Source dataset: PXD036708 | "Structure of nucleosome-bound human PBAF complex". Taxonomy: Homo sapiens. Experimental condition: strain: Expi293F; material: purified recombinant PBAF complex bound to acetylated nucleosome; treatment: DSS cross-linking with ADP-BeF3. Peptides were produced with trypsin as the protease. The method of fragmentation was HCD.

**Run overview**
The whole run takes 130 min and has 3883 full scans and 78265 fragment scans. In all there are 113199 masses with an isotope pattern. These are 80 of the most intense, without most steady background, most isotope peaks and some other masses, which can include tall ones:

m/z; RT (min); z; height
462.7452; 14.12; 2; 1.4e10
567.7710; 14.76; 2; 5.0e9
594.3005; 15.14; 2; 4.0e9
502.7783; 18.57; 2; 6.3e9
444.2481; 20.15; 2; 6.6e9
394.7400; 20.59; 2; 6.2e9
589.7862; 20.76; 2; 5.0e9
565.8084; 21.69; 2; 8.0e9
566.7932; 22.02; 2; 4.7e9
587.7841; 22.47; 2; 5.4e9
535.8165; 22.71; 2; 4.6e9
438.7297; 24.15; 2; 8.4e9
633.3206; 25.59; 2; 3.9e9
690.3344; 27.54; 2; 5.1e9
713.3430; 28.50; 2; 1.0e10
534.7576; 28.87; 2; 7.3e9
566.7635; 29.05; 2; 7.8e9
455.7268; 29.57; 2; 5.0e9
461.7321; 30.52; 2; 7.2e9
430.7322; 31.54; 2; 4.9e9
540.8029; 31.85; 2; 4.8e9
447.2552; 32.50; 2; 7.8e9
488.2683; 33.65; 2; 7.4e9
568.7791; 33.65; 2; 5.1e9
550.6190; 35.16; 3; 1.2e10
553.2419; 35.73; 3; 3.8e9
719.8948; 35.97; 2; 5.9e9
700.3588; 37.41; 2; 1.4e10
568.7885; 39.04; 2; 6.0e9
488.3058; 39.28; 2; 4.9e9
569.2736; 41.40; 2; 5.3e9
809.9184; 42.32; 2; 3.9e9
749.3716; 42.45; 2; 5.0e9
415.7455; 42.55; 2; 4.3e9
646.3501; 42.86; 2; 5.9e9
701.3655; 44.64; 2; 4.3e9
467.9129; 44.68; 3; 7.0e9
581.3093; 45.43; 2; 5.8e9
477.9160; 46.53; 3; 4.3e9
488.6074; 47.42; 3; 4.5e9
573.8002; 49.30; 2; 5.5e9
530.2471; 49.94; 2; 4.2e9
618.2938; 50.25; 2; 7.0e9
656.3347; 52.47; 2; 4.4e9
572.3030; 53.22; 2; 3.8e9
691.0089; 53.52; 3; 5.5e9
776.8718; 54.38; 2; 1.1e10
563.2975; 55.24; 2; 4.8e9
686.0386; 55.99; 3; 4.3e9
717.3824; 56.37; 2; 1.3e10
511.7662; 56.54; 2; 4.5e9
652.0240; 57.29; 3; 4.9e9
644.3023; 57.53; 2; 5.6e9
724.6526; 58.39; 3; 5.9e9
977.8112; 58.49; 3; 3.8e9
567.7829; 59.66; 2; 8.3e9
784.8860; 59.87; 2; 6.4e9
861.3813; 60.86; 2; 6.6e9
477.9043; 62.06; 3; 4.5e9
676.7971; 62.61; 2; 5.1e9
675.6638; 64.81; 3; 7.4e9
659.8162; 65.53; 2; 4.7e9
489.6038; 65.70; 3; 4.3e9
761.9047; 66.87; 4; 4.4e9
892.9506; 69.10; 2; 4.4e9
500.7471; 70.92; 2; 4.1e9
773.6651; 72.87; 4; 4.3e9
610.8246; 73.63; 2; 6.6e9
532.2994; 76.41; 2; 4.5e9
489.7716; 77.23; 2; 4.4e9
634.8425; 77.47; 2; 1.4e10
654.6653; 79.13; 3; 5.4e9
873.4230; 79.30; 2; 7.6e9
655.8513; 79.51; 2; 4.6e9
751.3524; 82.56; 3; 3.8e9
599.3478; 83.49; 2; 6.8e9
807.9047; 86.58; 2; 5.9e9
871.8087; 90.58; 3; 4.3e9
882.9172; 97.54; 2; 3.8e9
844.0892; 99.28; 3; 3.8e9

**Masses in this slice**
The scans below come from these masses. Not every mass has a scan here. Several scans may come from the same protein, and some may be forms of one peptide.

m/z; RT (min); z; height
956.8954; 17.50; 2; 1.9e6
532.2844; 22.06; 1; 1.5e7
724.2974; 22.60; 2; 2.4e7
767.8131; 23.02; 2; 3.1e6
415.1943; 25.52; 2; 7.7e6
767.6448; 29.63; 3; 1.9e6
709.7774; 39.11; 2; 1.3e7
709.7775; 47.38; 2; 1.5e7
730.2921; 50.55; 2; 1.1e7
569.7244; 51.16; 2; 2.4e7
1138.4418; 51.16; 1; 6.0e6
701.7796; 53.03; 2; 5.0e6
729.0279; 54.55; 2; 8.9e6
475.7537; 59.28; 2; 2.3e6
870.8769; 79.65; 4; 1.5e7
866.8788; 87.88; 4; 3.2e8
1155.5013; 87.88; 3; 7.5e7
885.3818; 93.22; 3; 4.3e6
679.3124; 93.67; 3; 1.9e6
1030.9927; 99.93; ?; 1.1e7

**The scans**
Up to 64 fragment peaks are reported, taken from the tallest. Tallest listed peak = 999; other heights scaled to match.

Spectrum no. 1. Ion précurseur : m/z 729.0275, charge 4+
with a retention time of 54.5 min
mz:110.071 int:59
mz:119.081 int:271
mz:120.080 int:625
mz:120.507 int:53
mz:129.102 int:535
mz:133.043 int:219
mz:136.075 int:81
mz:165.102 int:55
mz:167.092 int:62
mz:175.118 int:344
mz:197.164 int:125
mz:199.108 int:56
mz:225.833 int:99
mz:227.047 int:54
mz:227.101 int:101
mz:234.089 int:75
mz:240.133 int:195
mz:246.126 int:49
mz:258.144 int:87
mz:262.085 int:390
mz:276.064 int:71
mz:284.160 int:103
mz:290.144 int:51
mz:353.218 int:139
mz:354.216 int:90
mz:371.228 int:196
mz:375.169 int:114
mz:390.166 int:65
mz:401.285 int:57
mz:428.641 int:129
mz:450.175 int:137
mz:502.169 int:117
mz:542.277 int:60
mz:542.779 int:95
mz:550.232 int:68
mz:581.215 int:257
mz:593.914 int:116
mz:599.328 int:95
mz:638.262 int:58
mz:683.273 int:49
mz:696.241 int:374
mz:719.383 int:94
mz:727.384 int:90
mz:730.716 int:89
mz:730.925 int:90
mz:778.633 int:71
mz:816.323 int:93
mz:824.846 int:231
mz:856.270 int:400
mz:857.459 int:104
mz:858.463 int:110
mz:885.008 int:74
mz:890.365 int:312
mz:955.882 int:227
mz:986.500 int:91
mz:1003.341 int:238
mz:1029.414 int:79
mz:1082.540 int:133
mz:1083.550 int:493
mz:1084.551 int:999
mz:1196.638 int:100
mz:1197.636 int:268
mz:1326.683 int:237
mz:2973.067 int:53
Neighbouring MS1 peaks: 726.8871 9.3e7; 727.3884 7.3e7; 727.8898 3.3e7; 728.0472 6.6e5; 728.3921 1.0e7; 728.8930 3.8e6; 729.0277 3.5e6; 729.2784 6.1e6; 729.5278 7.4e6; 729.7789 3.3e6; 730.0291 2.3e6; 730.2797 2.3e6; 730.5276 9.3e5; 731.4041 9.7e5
Top hit: TC[Carbamidomethyl]IIC[Carbamidomethyl]GQPHH[Carbamidomethyl]EEEMMFC[Carbamidomethyl]DMC[Carbamidomethyl]DR
Probability: 25%
Lower-ranked matches: TC[Carbamidomethyl]IIC[Carbamidomethyl]GQPH[Carbamidomethyl]HEEEMMFC[Carbamidomethyl]DMC[Carbamidomethyl]DR (20%); TC[Carbamidomethyl]IIC[Carbamidomethyl]GQPHHE[Carbamidomethyl]EEMMFC[Carbamidomethyl]DMC[Carbamidomethyl]DR (10%); TC[Carbamidomethyl]IIC[Carbamidomethyl]GQPHHEE[Carbamidomethyl]EMMFC[Carbamidomethyl]DMC[Carbamidomethyl]DR (10%)
Source protein: PHD finger protein 10 (PHF10, Q8WUB8), if the peptide is right
What each peak is for the leading candidate: 110.071 -> imm(H); 120.080 -> imm(F); 133.043 -> imm(C(cam)); 175.118 -> y1; 234.089 -> a2; 262.085 -> b2; 276.064 -> C[Carbamidomethyl]D internal; 290.144 -> y2; 375.169 -> b3; 428.641 -> y6++; 450.175 -> y3; 502.169 -> y7++; 550.232 -> b13+++; 581.215 -> y4; 593.914 -> b14+++; 696.241 -> y5; 816.323 -> PHH[Carbamidomethyl]EEE internal; 824.846 -> b13++; 856.270 -> y6; 890.365 -> b14++; 955.882 -> b15++; 1003.341 -> y7; 1029.414 -> b16++

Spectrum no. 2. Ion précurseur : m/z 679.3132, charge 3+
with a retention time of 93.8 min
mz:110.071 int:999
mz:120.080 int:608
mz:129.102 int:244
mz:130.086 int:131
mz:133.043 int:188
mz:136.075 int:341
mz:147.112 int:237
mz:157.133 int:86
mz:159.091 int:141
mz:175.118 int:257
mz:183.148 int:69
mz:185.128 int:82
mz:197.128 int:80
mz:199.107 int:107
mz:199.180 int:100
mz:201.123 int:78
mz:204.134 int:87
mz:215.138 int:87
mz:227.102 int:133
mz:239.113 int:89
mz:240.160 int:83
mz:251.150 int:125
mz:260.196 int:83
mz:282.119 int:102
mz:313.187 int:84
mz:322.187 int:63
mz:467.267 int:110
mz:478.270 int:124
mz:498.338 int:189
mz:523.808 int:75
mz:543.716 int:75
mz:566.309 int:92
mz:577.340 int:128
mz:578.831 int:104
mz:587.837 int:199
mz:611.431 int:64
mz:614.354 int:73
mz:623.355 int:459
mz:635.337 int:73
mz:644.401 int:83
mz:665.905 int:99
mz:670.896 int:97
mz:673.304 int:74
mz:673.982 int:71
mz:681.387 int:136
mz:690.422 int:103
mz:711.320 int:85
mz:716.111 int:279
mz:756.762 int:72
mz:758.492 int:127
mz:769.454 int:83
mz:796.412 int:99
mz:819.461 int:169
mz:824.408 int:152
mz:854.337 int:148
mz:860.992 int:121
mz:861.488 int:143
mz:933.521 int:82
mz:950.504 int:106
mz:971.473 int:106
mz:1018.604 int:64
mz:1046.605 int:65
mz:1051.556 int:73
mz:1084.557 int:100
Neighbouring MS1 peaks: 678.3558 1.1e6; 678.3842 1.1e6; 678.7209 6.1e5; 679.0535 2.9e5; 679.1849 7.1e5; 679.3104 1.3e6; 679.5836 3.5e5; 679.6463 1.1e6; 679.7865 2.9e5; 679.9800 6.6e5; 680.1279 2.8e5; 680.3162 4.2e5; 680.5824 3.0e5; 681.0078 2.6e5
Top hit: SGHPSC[Carbamidomethyl]LDMTMELVSMIK
Probability: 99%
Lower-ranked matches: n/a
Source protein: PHD finger protein 10 (PHF10, Q8WUB8)
What each peak is: 110.071 -> imm(H); 129.102 -> y1-H2O; 130.086 -> y1-NH3; 133.043 -> imm(C(cam)); 147.112 -> y1; 260.196 -> y2; 282.119 -> b3; 478.270 -> y4; 543.716 -> b10++; 577.340 -> y5; 673.304 -> parent-H2O+++; 690.422 -> y6; 819.461 -> y7; 854.337 -> b8; 950.504 -> y8; 1051.556 -> y9

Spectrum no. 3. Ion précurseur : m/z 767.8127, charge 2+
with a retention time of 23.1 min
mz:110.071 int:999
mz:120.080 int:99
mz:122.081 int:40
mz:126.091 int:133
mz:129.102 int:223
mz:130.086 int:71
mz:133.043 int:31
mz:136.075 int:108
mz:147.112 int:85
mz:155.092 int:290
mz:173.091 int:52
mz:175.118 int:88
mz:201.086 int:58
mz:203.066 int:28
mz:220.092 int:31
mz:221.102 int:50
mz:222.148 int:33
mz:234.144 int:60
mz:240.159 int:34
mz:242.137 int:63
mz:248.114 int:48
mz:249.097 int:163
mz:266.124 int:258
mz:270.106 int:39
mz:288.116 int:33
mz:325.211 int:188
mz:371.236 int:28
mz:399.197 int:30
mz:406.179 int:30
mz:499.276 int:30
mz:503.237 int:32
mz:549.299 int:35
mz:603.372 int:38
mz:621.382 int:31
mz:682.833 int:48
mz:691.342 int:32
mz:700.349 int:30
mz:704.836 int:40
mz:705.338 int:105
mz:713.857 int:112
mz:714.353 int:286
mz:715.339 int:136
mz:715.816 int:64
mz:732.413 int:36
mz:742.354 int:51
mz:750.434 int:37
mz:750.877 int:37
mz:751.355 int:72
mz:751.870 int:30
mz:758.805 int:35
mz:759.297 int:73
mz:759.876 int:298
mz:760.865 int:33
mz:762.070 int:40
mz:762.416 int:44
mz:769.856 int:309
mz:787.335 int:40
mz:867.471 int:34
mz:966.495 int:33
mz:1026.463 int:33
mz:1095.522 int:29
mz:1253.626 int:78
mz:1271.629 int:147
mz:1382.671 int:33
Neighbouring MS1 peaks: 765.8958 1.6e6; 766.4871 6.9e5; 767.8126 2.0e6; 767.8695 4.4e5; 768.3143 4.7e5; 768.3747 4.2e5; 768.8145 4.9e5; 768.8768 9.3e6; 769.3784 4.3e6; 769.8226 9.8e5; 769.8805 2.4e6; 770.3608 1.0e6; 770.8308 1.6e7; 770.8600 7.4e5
Top hit: AESLIHC[Carbamidomethyl]SQC[Carbamidomethyl]ENS
Probability: 35%
Lower-ranked matches: n/a
Source protein: PHD finger protein 10 (PHF10, Q8WUB8), if the peptide is right
What each peak is: 110.071 -> imm(H); 133.043 -> imm(C(cam)); 173.091 -> a2; 201.086 -> b2; 203.066 -> y2-NH3; 220.092 -> y2; 270.106 -> b3-H2O; 288.116 -> b3; 758.805 -> parent-H2O++; 759.297 -> parent-NH3++; 1026.463 -> b9

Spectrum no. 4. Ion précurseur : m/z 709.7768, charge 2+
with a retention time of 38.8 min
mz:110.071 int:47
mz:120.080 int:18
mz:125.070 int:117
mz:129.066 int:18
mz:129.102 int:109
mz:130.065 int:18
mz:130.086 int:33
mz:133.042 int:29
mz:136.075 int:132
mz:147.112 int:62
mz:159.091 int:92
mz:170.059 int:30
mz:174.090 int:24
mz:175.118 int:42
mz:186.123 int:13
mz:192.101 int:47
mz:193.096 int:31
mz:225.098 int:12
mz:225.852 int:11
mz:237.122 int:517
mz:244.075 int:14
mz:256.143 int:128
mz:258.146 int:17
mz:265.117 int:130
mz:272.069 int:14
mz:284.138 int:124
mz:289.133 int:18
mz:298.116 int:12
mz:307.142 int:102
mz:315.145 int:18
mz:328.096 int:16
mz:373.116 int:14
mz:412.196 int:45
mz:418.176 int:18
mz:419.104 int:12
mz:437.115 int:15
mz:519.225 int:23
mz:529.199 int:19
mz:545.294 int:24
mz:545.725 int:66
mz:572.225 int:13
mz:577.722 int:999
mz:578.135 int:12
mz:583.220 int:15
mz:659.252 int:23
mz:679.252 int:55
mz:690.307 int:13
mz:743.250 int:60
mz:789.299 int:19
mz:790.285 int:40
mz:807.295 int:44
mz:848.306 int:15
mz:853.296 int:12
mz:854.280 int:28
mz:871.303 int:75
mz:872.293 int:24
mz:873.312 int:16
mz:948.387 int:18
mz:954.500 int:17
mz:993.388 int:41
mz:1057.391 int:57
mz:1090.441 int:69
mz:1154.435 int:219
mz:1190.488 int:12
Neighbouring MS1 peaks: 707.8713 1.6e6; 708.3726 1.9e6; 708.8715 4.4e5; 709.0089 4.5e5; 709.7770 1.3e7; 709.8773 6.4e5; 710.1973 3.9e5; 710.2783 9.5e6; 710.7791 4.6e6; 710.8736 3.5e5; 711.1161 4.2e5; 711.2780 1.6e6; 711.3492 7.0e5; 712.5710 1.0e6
Top hit: TYPWQC[Carbamidomethyl]M[Oxidation]EC[Carbamidomethyl]K
Probability: 99%
Lower-ranked matches: n/a
Source protein: PHD finger protein 10 (PHF10, Q8WUB8)
What each peak is: 129.102 -> y1-H2O; 130.086 -> y1-NH3; 133.042 -> imm(C(cam)); 136.075 -> imm(Y); 147.112 -> y1; 159.091 -> imm(W); 237.122 -> a2; 256.143 -> PW-CO internal; 265.117 -> b2; 284.138 -> PW internal; 289.133 -> y2-H2O; 307.142 -> y2; 315.145 -> WQ internal; 412.196 -> PWQ internal; 418.176 -> y3-H2O; 419.104 -> C[Carbamidomethyl]M[Oxidation]E-H2O internal; 437.115 -> C[Carbamidomethyl]M[Oxidation]E internal; 529.199 -> y7++; 545.725 -> y8-CH4SO++; 572.225 -> PWQC[Carbamidomethyl] internal; 577.722 -> y8++; 583.220 -> y4; 659.252 -> y9++; 679.252 -> y5-CH4SO; 743.250 -> y5; 848.306 -> PWQC[Carbamidomethyl]M[Oxidation]E internal; 853.296 -> y6-H2O; 854.280 -> y6-NH3; 871.303 -> y6; 993.388 -> y7-CH4SO; 1057.391 -> y7; 1090.441 -> y8-CH4SO; 1154.435 -> y8

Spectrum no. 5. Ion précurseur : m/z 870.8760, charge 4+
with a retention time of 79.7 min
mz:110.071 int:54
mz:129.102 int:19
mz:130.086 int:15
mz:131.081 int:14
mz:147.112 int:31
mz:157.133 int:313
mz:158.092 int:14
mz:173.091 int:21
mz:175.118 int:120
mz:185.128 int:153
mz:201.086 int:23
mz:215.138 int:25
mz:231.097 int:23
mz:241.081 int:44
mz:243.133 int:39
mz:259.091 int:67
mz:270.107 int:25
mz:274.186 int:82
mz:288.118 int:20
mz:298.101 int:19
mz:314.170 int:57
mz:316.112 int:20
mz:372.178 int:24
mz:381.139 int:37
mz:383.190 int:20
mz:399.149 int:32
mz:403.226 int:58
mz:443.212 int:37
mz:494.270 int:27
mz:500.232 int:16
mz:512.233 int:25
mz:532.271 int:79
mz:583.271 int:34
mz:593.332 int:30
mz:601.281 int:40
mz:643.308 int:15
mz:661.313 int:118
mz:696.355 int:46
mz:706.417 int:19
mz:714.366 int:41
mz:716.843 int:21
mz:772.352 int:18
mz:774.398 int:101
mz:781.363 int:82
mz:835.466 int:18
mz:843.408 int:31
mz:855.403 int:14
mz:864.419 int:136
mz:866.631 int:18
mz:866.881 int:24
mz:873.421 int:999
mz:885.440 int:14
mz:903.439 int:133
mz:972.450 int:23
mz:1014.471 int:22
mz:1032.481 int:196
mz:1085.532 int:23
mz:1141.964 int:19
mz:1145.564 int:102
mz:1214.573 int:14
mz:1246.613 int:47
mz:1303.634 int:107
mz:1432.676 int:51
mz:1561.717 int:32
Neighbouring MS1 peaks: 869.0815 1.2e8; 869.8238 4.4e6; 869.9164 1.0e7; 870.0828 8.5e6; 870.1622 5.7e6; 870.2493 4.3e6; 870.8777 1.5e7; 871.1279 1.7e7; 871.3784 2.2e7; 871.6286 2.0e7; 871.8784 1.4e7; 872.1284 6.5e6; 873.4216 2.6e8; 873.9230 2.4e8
Top hit: AESLIHC[Carbamidomethyl]SQC[Carbamidomethyl]ENSGHPSC[Carbamidomethyl]LDMTMELVSM[Oxidation]IK
Probability: 90%
Lower-ranked matches: n/a
Source protein: PHD finger protein 10 (PHF10, Q8WUB8)
What each peak is: 110.071 -> imm(H); 129.102 -> y1-H2O; 130.086 -> y1-NH3; 147.112 -> y1; 173.091 -> a2; 201.086 -> b2; 270.107 -> b3-H2O; 288.118 -> b3; 383.190 -> b4-H2O; 494.270 -> y4; 593.332 -> y5; 706.417 -> y6; 835.466 -> y7; 866.631 -> parent-NH3++++; 866.881 -> parent-NH3++++ isotope; 1141.964 -> b20++

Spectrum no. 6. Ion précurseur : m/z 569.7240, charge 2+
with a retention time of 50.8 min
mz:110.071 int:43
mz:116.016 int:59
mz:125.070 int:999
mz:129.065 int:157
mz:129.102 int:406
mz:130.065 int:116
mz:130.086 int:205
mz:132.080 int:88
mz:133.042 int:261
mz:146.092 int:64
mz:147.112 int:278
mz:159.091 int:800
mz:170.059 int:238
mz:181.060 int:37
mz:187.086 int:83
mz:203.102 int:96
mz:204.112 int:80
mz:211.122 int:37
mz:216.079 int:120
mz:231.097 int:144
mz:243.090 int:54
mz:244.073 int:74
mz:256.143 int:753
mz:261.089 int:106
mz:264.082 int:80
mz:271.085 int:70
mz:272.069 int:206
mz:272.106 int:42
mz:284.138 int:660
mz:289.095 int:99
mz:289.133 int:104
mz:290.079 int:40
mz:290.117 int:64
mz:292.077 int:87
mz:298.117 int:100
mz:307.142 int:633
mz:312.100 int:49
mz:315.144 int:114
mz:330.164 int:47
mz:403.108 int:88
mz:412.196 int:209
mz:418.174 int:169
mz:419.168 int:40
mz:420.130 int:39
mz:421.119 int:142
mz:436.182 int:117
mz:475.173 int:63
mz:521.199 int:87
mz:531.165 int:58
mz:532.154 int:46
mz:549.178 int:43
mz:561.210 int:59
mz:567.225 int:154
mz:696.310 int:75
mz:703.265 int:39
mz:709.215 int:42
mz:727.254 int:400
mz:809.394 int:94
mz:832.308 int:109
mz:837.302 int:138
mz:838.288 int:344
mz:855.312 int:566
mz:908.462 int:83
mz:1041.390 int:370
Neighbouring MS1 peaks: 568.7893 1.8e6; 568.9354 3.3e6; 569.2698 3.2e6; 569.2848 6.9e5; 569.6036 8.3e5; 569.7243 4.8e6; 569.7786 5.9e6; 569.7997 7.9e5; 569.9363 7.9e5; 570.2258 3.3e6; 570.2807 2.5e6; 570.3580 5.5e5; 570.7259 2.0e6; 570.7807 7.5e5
Top hit: PWQC[Carbamidomethyl]MEC[Carbamidomethyl]K
Probability: 99%
Lower-ranked matches: n/a
Source protein: PHD finger protein 10 (PHF10, Q8WUB8)
What each peak is: 129.102 -> y1-H2O; 130.086 -> y1-NH3; 133.042 -> imm(C(cam)); 147.112 -> y1; 159.091 -> imm(W); 256.143 -> a2; 261.089 -> ME internal; 264.082 -> C[Carbamidomethyl]M-CO internal; 272.069 -> EC[Carbamidomethyl]-H2O internal; 284.138 -> b2; 289.095 -> QC[Carbamidomethyl] internal; 289.133 -> y2-H2O; 290.079 -> EC[Carbamidomethyl] internal; 290.117 -> y2-NH3; 292.077 -> C[Carbamidomethyl]M internal; 307.142 -> y2; 315.144 -> WQ internal; 403.108 -> C[Carbamidomethyl]ME-H2O internal; 412.196 -> b3; 418.174 -> y3-H2O; 421.119 -> C[Carbamidomethyl]ME internal; 436.182 -> y3; 475.173 -> WQC[Carbamidomethyl] internal; 521.199 -> y7++; 549.178 -> QC[Carbamidomethyl]ME internal; 561.210 -> parent-NH3++; 567.225 -> y4; 703.265 -> b5; 727.254 -> y5; 832.308 -> b6; 837.302 -> y6-H2O; 838.288 -> y6-NH3; 855.312 -> y6; 1041.390 -> y7

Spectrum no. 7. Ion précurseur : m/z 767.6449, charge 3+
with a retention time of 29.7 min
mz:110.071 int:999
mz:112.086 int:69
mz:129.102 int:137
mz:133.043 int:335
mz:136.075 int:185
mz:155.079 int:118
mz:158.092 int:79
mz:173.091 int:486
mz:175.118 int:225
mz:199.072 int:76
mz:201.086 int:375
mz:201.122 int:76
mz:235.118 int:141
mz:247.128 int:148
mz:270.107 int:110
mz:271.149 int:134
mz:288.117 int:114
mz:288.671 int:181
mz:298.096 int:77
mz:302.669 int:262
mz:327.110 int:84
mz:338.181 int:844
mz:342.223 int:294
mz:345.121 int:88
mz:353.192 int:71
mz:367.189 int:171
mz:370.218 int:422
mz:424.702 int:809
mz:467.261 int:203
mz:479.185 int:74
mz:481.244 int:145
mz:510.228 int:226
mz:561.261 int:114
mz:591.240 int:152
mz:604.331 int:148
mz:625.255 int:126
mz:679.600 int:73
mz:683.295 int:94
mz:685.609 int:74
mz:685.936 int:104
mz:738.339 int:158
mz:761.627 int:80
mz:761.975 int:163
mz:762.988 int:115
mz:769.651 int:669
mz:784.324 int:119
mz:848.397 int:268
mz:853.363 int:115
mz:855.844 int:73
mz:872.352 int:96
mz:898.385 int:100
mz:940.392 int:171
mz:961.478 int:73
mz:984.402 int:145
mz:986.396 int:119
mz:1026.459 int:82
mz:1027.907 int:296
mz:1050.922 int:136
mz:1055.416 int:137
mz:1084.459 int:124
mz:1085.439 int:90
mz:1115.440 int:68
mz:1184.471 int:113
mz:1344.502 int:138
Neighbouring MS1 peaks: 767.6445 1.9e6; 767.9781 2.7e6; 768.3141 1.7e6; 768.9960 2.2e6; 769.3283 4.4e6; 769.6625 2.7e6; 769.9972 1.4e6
Top hit: AESLIHC[Carbamidomethyl]SQC[Carbamidomethyl]ENSGHPSC[Carbamidomethyl]LD
Probability: 90%
Lower-ranked matches: n/a
Source protein: PHD finger protein 10 (PHF10, Q8WUB8)
What each peak is: 110.071 -> imm(H); 133.043 -> imm(C(cam)); 173.091 -> a2; 201.086 -> b2; 247.128 -> y2; 270.107 -> b3-H2O; 288.117 -> b3; 327.110 -> PSC[Carbamidomethyl]-H2O internal; 345.121 -> PSC[Carbamidomethyl] internal; 591.240 -> y5; 761.975 -> parent-NH3+++; 855.844 -> b15++; 872.352 -> y8; 986.396 -> y9; 1026.459 -> b9; 1027.907 -> b18++; 1050.922 -> y18++; 1084.459 -> b19++; 1115.440 -> y10

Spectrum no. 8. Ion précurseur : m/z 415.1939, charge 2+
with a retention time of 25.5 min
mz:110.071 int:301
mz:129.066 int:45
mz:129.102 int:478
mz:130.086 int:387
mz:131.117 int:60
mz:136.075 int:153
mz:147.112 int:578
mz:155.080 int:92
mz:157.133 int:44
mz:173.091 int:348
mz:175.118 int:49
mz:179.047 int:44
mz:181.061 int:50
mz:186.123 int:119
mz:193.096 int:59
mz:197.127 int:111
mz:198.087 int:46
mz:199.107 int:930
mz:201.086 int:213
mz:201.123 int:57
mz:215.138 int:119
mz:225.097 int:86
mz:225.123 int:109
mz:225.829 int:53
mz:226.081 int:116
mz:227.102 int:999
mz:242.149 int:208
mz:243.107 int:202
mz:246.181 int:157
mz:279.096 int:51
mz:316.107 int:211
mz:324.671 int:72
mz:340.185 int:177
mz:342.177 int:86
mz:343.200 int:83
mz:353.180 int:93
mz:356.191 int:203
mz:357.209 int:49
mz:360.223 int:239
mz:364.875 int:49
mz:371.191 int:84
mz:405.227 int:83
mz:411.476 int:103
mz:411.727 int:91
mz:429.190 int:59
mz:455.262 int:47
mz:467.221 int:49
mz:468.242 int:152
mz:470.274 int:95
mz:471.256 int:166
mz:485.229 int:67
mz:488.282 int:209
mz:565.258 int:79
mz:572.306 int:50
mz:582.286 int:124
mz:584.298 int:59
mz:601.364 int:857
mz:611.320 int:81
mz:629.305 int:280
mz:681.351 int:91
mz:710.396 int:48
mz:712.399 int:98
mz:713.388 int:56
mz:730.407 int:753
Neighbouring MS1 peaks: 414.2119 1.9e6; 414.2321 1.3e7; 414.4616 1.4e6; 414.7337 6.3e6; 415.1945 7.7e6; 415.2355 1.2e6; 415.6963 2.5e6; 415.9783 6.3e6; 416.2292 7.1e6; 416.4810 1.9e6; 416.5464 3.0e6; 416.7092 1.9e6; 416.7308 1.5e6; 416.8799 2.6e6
Top hit: AESLIHC[Carbamidomethyl]
Probability: 50%
Lower-ranked matches: n/a
Source protein: PHD finger protein 10 (PHF10, Q8WUB8), if the peptide is right
What each peak is: 110.071 -> imm(H); 173.091 -> a2; 179.047 -> y1; 201.086 -> b2; 316.107 -> y2; 429.190 -> y3; 629.305 -> y5

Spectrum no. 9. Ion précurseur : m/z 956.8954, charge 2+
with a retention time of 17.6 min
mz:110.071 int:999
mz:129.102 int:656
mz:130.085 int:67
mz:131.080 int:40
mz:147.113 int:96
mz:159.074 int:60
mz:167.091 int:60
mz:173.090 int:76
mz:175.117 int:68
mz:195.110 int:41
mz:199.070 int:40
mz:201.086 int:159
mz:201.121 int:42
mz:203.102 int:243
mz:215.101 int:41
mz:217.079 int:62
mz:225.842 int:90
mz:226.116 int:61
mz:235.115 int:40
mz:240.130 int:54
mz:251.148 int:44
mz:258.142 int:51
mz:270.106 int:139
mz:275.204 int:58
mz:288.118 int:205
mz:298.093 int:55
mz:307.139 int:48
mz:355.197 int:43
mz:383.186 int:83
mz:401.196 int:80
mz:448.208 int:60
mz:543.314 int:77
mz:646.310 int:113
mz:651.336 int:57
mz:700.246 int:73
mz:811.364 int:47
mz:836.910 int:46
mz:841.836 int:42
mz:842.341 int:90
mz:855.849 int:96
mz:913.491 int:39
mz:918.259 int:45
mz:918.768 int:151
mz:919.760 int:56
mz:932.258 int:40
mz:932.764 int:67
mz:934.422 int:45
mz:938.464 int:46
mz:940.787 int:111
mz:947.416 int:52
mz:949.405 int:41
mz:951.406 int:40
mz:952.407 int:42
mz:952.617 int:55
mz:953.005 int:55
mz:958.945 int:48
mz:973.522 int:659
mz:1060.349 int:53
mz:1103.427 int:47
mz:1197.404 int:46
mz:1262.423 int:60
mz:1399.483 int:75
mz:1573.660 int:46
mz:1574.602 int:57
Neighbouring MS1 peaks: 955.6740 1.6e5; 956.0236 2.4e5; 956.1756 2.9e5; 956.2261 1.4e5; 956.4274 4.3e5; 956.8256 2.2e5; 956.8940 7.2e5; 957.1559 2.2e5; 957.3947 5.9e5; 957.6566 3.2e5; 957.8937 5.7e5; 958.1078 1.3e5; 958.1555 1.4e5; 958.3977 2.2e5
Against scan 7, the neutral mass is about 388.14 Da lighter. The peaks in common include that scan's b2, b3 and b15++. Moved by the same mass: that scan's y5 to 203.102 (y2 here).
Top hit: AESLIHC[Carbamidomethyl]SQC[Carbamidomethyl]ENSGHPS
Probability: 99%
Lower-ranked matches: n/a
Source protein: PHD finger protein 10 (PHF10, Q8WUB8)
What each peak is: 110.071 -> imm(H); 173.090 -> a2; 201.086 -> b2; 203.102 -> y2; 270.106 -> b3-H2O; 288.118 -> b3; 383.186 -> b4-H2O; 401.196 -> b4; 651.336 -> b6; 700.246 -> y12++; 811.364 -> b7; 855.849 -> b15++; 1573.660 -> b14

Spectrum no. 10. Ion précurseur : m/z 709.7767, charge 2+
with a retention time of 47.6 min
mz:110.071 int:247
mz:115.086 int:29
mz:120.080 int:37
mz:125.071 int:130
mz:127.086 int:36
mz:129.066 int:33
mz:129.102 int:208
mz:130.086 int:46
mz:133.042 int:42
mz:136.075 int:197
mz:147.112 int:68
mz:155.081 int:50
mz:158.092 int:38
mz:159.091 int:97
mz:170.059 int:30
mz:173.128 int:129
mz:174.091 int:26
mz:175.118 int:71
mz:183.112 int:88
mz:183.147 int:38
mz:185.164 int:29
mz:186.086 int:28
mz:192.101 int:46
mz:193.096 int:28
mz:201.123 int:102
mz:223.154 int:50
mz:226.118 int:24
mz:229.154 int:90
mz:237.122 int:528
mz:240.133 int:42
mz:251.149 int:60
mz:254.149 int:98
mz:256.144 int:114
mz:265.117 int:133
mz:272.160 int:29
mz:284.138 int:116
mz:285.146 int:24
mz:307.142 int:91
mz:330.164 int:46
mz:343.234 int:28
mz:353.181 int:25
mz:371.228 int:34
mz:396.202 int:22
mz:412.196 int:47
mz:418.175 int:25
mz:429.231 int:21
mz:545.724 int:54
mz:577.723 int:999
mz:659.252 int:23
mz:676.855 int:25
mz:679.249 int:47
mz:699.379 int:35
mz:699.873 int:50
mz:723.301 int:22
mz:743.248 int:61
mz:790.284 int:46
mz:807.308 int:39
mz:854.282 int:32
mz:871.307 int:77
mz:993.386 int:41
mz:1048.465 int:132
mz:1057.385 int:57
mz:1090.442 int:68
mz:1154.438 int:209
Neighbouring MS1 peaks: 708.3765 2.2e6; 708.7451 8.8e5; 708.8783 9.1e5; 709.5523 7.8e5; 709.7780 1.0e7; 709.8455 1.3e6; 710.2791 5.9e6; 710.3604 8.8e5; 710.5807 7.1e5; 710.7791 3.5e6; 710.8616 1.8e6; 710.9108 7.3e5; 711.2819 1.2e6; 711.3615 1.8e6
The same precursor as scan 4, but 9 min later. The peaks in common include that scan's y1, y2, y5, y6, y7, y8, y8++ and y9++.
Top hit: TYPWQC[Carbamidomethyl]M[Oxidation]EC[Carbamidomethyl]K
Probability: 99%
Lower-ranked matches: n/a
Source protein: PHD finger protein 10 (PHF10, Q8WUB8)
What each peak is: 129.102 -> y1-H2O; 130.086 -> y1-NH3; 133.042 -> imm(C(cam)); 136.075 -> imm(Y); 147.112 -> y1; 159.091 -> imm(W); 237.122 -> a2; 256.144 -> PW-CO internal; 265.117 -> b2; 284.138 -> PW internal; 307.142 -> y2; 412.196 -> PWQ internal; 418.175 -> y3-H2O; 545.724 -> y8-CH4SO++; 577.723 -> y8++; 659.252 -> y9++; 679.249 -> y5-CH4SO; 743.248 -> y5; 807.308 -> y6-CH4SO; 854.282 -> y6-NH3; 871.307 -> y6; 993.386 -> y7-CH4SO; 1057.385 -> y7; 1090.442 -> y8-CH4SO; 1154.438 -> y8

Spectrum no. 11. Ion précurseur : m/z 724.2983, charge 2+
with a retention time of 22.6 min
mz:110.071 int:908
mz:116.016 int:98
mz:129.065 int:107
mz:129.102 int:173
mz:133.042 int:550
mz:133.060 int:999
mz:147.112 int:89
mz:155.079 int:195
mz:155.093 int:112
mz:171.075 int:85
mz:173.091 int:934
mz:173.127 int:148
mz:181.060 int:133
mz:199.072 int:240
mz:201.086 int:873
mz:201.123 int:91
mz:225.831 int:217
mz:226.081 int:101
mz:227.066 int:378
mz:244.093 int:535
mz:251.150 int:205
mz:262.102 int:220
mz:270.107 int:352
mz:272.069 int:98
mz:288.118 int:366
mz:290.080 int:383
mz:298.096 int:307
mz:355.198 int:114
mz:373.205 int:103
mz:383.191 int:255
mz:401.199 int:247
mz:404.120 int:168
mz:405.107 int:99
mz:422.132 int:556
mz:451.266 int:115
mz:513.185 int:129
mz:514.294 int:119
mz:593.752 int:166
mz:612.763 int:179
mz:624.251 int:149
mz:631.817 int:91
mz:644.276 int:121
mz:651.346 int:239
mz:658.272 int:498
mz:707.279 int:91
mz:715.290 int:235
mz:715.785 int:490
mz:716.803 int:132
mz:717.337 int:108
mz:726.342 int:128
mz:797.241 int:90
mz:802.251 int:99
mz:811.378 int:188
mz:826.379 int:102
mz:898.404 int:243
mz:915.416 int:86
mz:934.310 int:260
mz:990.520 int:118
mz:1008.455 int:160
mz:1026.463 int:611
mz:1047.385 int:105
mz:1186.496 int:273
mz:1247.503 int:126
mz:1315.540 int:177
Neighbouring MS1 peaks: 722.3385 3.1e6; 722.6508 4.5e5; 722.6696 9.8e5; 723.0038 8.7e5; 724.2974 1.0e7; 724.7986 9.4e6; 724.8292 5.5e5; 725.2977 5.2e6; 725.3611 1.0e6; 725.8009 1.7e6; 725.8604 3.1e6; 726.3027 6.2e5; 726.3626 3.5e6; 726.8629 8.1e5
Relative to scan 9, this peptide measures about 465.19 Da lighter. Shared peaks include scan 9's b2, b3, b4, b6 and b7.
Top hit: AESLIHC[Carbamidomethyl]SQC[Carbamidomethyl]EN
Probability: 99%
Lower-ranked matches: n/a
Source protein: PHD finger protein 10 (PHF10, Q8WUB8)
What each peak is: 110.071 -> imm(H); 133.042 -> imm(C(cam)); 133.060 -> y1; 173.091 -> a2; 173.127 -> SL-CO internal; 201.086 -> b2; 201.123 -> SL internal; 244.093 -> y2-H2O; 251.150 -> IH internal; 262.102 -> y2; 270.107 -> b3-H2O; 272.069 -> C[Carbamidomethyl]E-H2O internal; 288.118 -> b3; 290.080 -> C[Carbamidomethyl]E internal; 298.096 -> HC[Carbamidomethyl] internal; 373.205 -> a4; 383.191 -> b4-H2O; 401.199 -> b4; 404.120 -> y3-H2O; 405.107 -> y3-NH3; 422.132 -> y3; 451.266 -> SLIH internal; 513.185 -> HC[Carbamidomethyl]SQ internal; 514.294 -> b5; 593.752 -> b10++; 624.251 -> y10++; 651.346 -> b6; 658.272 -> b11++; 715.290 -> parent-H2O++; 715.785 -> parent-NH3++; 797.241 -> y6; 811.378 -> b7; 898.404 -> b8; 934.310 -> y7; 1008.455 -> b9-H2O; 1026.463 -> b9; 1047.385 -> y8; 1186.496 -> b10; 1247.503 -> y10; 1315.540 -> b11

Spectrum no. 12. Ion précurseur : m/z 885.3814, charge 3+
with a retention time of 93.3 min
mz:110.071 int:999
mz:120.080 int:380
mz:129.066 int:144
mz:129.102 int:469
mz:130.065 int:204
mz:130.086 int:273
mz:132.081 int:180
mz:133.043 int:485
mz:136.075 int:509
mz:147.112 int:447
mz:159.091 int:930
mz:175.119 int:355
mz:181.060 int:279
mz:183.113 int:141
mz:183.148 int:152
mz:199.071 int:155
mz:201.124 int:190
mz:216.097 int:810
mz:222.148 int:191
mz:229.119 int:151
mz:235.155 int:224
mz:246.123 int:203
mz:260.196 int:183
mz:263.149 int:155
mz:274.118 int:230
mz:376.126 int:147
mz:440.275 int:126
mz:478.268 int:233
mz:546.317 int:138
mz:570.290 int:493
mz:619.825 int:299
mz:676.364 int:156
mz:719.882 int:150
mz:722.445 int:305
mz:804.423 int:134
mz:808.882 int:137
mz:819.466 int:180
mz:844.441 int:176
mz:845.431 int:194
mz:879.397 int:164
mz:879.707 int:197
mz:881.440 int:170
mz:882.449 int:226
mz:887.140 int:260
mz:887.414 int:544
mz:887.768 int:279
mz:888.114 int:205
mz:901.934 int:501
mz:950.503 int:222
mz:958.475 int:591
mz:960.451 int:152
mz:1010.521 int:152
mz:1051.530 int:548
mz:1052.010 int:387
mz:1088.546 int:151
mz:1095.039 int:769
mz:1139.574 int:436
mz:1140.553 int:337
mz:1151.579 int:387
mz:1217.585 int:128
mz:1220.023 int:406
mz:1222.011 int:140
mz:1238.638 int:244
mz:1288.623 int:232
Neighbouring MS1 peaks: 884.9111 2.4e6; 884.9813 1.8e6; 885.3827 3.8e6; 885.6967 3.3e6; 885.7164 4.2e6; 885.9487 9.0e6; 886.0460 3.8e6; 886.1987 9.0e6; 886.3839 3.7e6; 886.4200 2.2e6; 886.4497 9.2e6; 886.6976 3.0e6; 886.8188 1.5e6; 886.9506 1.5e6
Compared with scan 2, the neutral mass is about 618.20 Da heavier. The peaks in common include scan 2's y1, y2, y4, y7 and y8.
Top hit: SQC[Carbamidomethyl]ENSGHPSC[Carbamidomethyl]LDMTMELVSMIK
Probability: 90%
Lower-ranked matches: n/a
Source protein: PHD finger protein 10 (PHF10, Q8WUB8)
What each peak is: 110.071 -> imm(H); 129.102 -> y1-H2O; 130.086 -> y1-NH3; 133.043 -> imm(C(cam)); 147.112 -> y1; 199.071 -> b2-NH3; 216.097 -> b2; 260.196 -> y2; 376.126 -> b3; 478.268 -> y4; 819.466 -> y7; 879.707 -> parent-NH3+++; 950.503 -> y8; 1220.023 -> y21++

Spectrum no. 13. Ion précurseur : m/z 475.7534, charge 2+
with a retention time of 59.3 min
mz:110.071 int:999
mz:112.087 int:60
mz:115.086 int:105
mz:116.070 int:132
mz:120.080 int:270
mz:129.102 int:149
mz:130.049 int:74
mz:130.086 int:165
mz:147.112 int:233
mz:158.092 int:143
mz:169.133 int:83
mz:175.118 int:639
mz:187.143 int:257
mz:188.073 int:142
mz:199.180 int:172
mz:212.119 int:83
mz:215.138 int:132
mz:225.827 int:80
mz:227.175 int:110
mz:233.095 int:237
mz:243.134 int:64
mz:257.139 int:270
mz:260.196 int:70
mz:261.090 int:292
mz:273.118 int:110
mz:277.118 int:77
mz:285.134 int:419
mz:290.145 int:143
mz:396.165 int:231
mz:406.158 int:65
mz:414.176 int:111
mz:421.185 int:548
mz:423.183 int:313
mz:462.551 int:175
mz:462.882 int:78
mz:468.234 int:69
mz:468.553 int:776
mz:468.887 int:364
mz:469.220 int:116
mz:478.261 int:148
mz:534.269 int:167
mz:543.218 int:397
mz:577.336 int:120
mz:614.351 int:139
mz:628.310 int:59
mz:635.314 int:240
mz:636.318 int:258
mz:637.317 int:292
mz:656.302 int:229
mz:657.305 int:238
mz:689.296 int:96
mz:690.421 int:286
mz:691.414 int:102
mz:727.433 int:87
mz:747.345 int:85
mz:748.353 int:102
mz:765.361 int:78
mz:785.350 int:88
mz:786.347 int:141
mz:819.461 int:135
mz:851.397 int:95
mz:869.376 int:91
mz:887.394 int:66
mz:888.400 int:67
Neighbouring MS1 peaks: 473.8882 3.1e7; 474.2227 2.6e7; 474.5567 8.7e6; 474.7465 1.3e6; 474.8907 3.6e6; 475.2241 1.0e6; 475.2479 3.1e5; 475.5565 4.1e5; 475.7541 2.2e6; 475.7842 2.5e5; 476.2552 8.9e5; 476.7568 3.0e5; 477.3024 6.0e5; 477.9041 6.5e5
Relative to scan 2, this peptide measures about 1085.43 Da lighter. Recurring here: scan 2's y1, y2, y5, y6 and y7.
Top hit: MELVSMIK
Probability: 90%
Lower-ranked matches: n/a
Source protein: PHD finger protein 10 (PHF10, Q8WUB8)
What each peak is: 129.102 -> y1-H2O; 130.086 -> y1-NH3; 147.112 -> y1; 233.095 -> a2; 260.196 -> y2; 261.090 -> b2; 577.336 -> y5; 690.421 -> y6; 819.461 -> y7

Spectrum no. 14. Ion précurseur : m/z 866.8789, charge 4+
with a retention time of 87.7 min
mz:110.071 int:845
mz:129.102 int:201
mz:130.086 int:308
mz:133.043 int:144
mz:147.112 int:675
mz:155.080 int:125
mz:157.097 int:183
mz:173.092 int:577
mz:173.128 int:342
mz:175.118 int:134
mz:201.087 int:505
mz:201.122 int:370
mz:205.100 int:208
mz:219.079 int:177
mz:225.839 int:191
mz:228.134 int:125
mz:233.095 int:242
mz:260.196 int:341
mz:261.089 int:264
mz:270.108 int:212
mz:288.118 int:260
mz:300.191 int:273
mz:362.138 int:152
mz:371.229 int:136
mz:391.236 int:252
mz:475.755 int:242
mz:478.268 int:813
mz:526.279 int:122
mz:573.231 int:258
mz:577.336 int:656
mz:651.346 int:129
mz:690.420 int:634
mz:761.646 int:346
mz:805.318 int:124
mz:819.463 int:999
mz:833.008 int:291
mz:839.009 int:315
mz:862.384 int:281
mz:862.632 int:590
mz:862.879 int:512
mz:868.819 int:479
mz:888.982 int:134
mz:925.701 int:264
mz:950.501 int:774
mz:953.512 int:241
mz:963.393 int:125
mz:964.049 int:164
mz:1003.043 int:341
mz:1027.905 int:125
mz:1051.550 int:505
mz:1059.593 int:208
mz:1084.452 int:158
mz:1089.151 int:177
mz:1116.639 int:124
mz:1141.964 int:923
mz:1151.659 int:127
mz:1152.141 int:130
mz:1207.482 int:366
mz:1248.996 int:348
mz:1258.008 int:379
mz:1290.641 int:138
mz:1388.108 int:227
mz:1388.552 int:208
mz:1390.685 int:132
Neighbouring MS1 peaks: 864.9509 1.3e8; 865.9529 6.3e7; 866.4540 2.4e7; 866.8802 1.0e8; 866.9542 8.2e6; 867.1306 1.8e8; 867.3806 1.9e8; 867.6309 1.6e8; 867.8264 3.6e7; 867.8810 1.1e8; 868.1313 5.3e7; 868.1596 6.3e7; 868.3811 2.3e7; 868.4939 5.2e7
Relative to scan 5, this peptide measures about 15.99 Da lighter. Shared peaks include scan 5's b2, b3, b20++ and y1. Moved by the same mass: scan 5's y5 to 577.336, y6 to 690.420, y7 to 819.463.
Top hit: AESLIHC[Carbamidomethyl]SQC[Carbamidomethyl]ENSGHPSC[Carbamidomethyl]LDMTMELVSMIK
Probability: 99%
Lower-ranked matches: n/a
Source protein: PHD finger protein 10 (PHF10, Q8WUB8)
What each peak is: 110.071 -> imm(H); 129.102 -> y1-H2O; 130.086 -> y1-NH3; 133.043 -> imm(C(cam)); 147.112 -> y1; 173.092 -> a2; 173.128 -> SL-CO internal; 201.087 -> b2; 201.122 -> SL internal; 205.100 -> MT-CO internal; 219.079 -> SM internal; 233.095 -> MT internal; 260.196 -> y2; 261.089 -> ME internal; 270.108 -> b3-H2O; 288.118 -> b3; 300.191 -> LVS internal; 362.138 -> TME internal; 391.236 -> y3; 475.755 -> y8++; 478.268 -> y4; 526.279 -> y9++; 573.231 -> PSC[Carbamidomethyl]LD internal; 577.336 -> y5; 651.346 -> b6; 690.420 -> y6; 761.646 -> b20+++; 805.318 -> b21+++; 819.463 -> y7; 839.009 -> b22+++; 862.384 -> parent-H2O++++; 862.632 -> parent-NH3++++; 862.879 -> parent-NH3++++ isotope; 925.701 -> b24+++; 950.501 -> y8; 963.393 -> b25+++; 1027.905 -> b18++; 1051.550 -> y9; 1084.452 -> b19++; 1141.964 -> b20++; 1207.482 -> b21++; 1248.996 -> b22-H2O++; 1258.008 -> b22++

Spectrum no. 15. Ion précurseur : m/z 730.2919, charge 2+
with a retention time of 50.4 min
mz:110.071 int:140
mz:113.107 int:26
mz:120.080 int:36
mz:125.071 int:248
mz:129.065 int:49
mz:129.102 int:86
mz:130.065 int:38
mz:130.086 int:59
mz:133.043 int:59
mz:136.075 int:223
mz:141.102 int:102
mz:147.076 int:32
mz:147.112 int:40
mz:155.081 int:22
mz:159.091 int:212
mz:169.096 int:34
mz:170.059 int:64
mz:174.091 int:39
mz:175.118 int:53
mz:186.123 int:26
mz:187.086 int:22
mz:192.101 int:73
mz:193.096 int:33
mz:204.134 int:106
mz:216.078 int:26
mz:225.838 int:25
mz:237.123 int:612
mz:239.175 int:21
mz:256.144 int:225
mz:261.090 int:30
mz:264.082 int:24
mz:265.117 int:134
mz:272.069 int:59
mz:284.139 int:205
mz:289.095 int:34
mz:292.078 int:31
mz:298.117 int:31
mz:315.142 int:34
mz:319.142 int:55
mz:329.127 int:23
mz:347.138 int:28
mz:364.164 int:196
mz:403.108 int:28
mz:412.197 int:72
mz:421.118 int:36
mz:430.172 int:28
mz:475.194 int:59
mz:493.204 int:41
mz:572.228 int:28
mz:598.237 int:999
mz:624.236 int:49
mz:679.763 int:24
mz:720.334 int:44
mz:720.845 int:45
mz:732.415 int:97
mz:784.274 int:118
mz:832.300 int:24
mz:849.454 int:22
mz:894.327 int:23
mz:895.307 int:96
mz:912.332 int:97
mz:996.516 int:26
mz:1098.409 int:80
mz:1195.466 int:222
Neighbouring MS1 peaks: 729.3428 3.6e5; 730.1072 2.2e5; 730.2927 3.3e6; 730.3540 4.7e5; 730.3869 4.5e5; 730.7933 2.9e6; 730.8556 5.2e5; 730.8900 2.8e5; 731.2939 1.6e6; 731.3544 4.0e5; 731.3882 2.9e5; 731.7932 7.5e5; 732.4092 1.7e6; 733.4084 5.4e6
Relative to scan 4, the neutral mass is about 41.03 Da heavier. Recurring here: scan 4's b2. Moved by the same mass: scan 4's y4 to 624.236, y5 to 784.274, y6 to 912.332, y7 to 1098.409, y8 to 1195.466.
Top hit: TYPWQC[Carbamidomethyl]MEC[Carbamidomethyl]K[Carbamidomethyl]
Probability: 70%
Lower-ranked matches: n/a
Source protein: PHD finger protein 10 (PHF10, Q8WUB8), if the peptide is right
What each peak is: 133.043 -> imm(C(cam)); 136.075 -> imm(Y); 159.091 -> imm(W); 186.123 -> y1-H2O; 204.134 -> y1; 237.123 -> a2; 256.144 -> PW-CO internal; 261.090 -> ME internal; 264.082 -> C[Carbamidomethyl]M-CO internal; 265.117 -> b2; 284.139 -> PW internal; 289.095 -> QC[Carbamidomethyl] internal; 292.078 -> C[Carbamidomethyl]M internal; 315.142 -> WQ internal; 347.138 -> y2-NH3; 364.164 -> y2; 403.108 -> C[Carbamidomethyl]ME-H2O internal; 412.197 -> PWQ internal; 421.118 -> C[Carbamidomethyl]ME internal; 475.194 -> y3-H2O; 493.204 -> y3; 572.228 -> PWQC[Carbamidomethyl] internal; 598.237 -> y8++; 624.236 -> y4; 679.763 -> y9++; 784.274 -> y5; 894.327 -> y6-H2O; 895.307 -> y6-NH3; 912.332 -> y6; 1098.409 -> y7; 1195.466 -> y8

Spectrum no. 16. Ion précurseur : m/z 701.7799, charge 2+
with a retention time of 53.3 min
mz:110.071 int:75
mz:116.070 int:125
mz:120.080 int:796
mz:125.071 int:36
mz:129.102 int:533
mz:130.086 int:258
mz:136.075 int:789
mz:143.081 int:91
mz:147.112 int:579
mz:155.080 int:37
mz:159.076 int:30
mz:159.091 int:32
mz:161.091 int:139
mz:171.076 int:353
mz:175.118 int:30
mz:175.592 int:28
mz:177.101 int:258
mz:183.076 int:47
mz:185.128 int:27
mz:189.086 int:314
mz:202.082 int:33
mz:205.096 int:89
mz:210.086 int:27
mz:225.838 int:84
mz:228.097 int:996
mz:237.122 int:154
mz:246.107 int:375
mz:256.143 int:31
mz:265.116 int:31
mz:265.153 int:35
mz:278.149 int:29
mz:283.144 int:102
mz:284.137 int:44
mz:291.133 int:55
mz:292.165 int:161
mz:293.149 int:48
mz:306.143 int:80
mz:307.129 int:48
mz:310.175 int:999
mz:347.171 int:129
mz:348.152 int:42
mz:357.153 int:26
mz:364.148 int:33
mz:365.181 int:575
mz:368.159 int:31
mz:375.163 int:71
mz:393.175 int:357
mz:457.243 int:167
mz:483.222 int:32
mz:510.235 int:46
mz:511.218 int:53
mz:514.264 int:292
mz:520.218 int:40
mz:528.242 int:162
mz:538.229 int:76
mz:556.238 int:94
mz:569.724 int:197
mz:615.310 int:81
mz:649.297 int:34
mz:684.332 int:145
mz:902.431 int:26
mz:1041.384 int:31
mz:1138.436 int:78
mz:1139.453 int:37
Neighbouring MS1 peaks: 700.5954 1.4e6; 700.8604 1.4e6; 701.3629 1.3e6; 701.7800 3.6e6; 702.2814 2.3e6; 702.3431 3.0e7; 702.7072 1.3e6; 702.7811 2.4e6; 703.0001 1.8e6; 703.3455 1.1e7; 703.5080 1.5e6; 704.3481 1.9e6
Against scan 10, this peptide measures about 15.99 Da lighter. Shared peaks include scan 10's b2 and y1. Moved by the same mass, divided by the ion's charge: scan 10's y7 to 1041.384, y8 to 1138.436, y8++ to 569.724.
Top hit: TYPWQC[Carbamidomethyl]MEC[Carbamidomethyl]K
Probability: 90%
Lower-ranked matches: n/a
Source protein: PHD finger protein 10 (PHF10, Q8WUB8)
What each peak is: 129.102 -> y1-H2O; 130.086 -> y1-NH3; 136.075 -> imm(Y); 147.112 -> y1; 159.091 -> imm(W); 237.122 -> a2; 265.116 -> b2; 569.724 -> y8++; 1041.384 -> y7; 1138.436 -> y8

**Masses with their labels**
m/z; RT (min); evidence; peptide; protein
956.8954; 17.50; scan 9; AESLIHC[Carbamidomethyl]SQC[Carbamidomethyl]ENSGHPS; PHF10
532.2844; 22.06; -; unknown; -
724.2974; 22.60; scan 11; AESLIHC[Carbamidomethyl]SQC[Carbamidomethyl]EN; PHF10
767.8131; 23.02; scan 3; AESLIHC[Carbamidomethyl]SQC[Carbamidomethyl]ENS (only a guess); PHF10, if the peptide is right
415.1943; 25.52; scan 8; AESLIHC[Carbamidomethyl] (uncertain); PHF10, if the peptide is right
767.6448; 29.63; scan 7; AESLIHC[Carbamidomethyl]SQC[Carbamidomethyl]ENSGHPSC[Carbamidomethyl]LD; PHF10
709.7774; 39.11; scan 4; TYPWQC[Carbamidomethyl]M[Oxidation]EC[Carbamidomethyl]K; PHF10
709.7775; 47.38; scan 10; TYPWQC[Carbamidomethyl]M[Oxidation]EC[Carbamidomethyl]K; PHF10
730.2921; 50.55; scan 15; TYPWQC[Carbamidomethyl]MEC[Carbamidomethyl]K[Carbamidomethyl] (uncertain); PHF10, if the peptide is right
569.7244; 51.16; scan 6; PWQC[Carbamidomethyl]MEC[Carbamidomethyl]K; PHF10
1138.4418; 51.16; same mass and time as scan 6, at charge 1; PWQC[Carbamidomethyl]MEC[Carbamidomethyl]K; PHF10
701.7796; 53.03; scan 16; TYPWQC[Carbamidomethyl]MEC[Carbamidomethyl]K; PHF10
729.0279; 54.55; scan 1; TC[Carbamidomethyl]IIC[Carbamidomethyl]GQPHH[Carbamidomethyl]EEEMMFC[Carbamidomethyl]DMC[Carbamidomethyl]DR (only a guess); PHF10, if the peptide is right
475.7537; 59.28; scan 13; MELVSMIK; PHF10
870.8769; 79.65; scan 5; AESLIHC[Carbamidomethyl]SQC[Carbamidomethyl]ENSGHPSC[Carbamidomethyl]LDMTMELVSM[Oxidation]IK; PHF10
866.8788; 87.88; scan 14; AESLIHC[Carbamidomethyl]SQC[Carbamidomethyl]ENSGHPSC[Carbamidomethyl]LDMTMELVSMIK; PHF10
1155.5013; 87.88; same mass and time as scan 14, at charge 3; AESLIHC[Carbamidomethyl]SQC[Carbamidomethyl]ENSGHPSC[Carbamidomethyl]LDMTMELVSMIK; PHF10
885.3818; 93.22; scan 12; SQC[Carbamidomethyl]ENSGHPSC[Carbamidomethyl]LDMTMELVSMIK; PHF10
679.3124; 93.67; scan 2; SGHPSC[Carbamidomethyl]LDMTMELVSMIK; PHF10
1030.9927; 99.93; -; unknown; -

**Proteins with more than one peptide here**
- Scans 2, 4, 5, 6, 7, 9, 10, 11, 12, 13, 14 and 16: 9 peptides of PHD finger protein 10 (PHF10, Q8WUB8). These scans cover residues 395-434 of its 498 residues. Scans 1, 3, 8 and 15 may belong here too.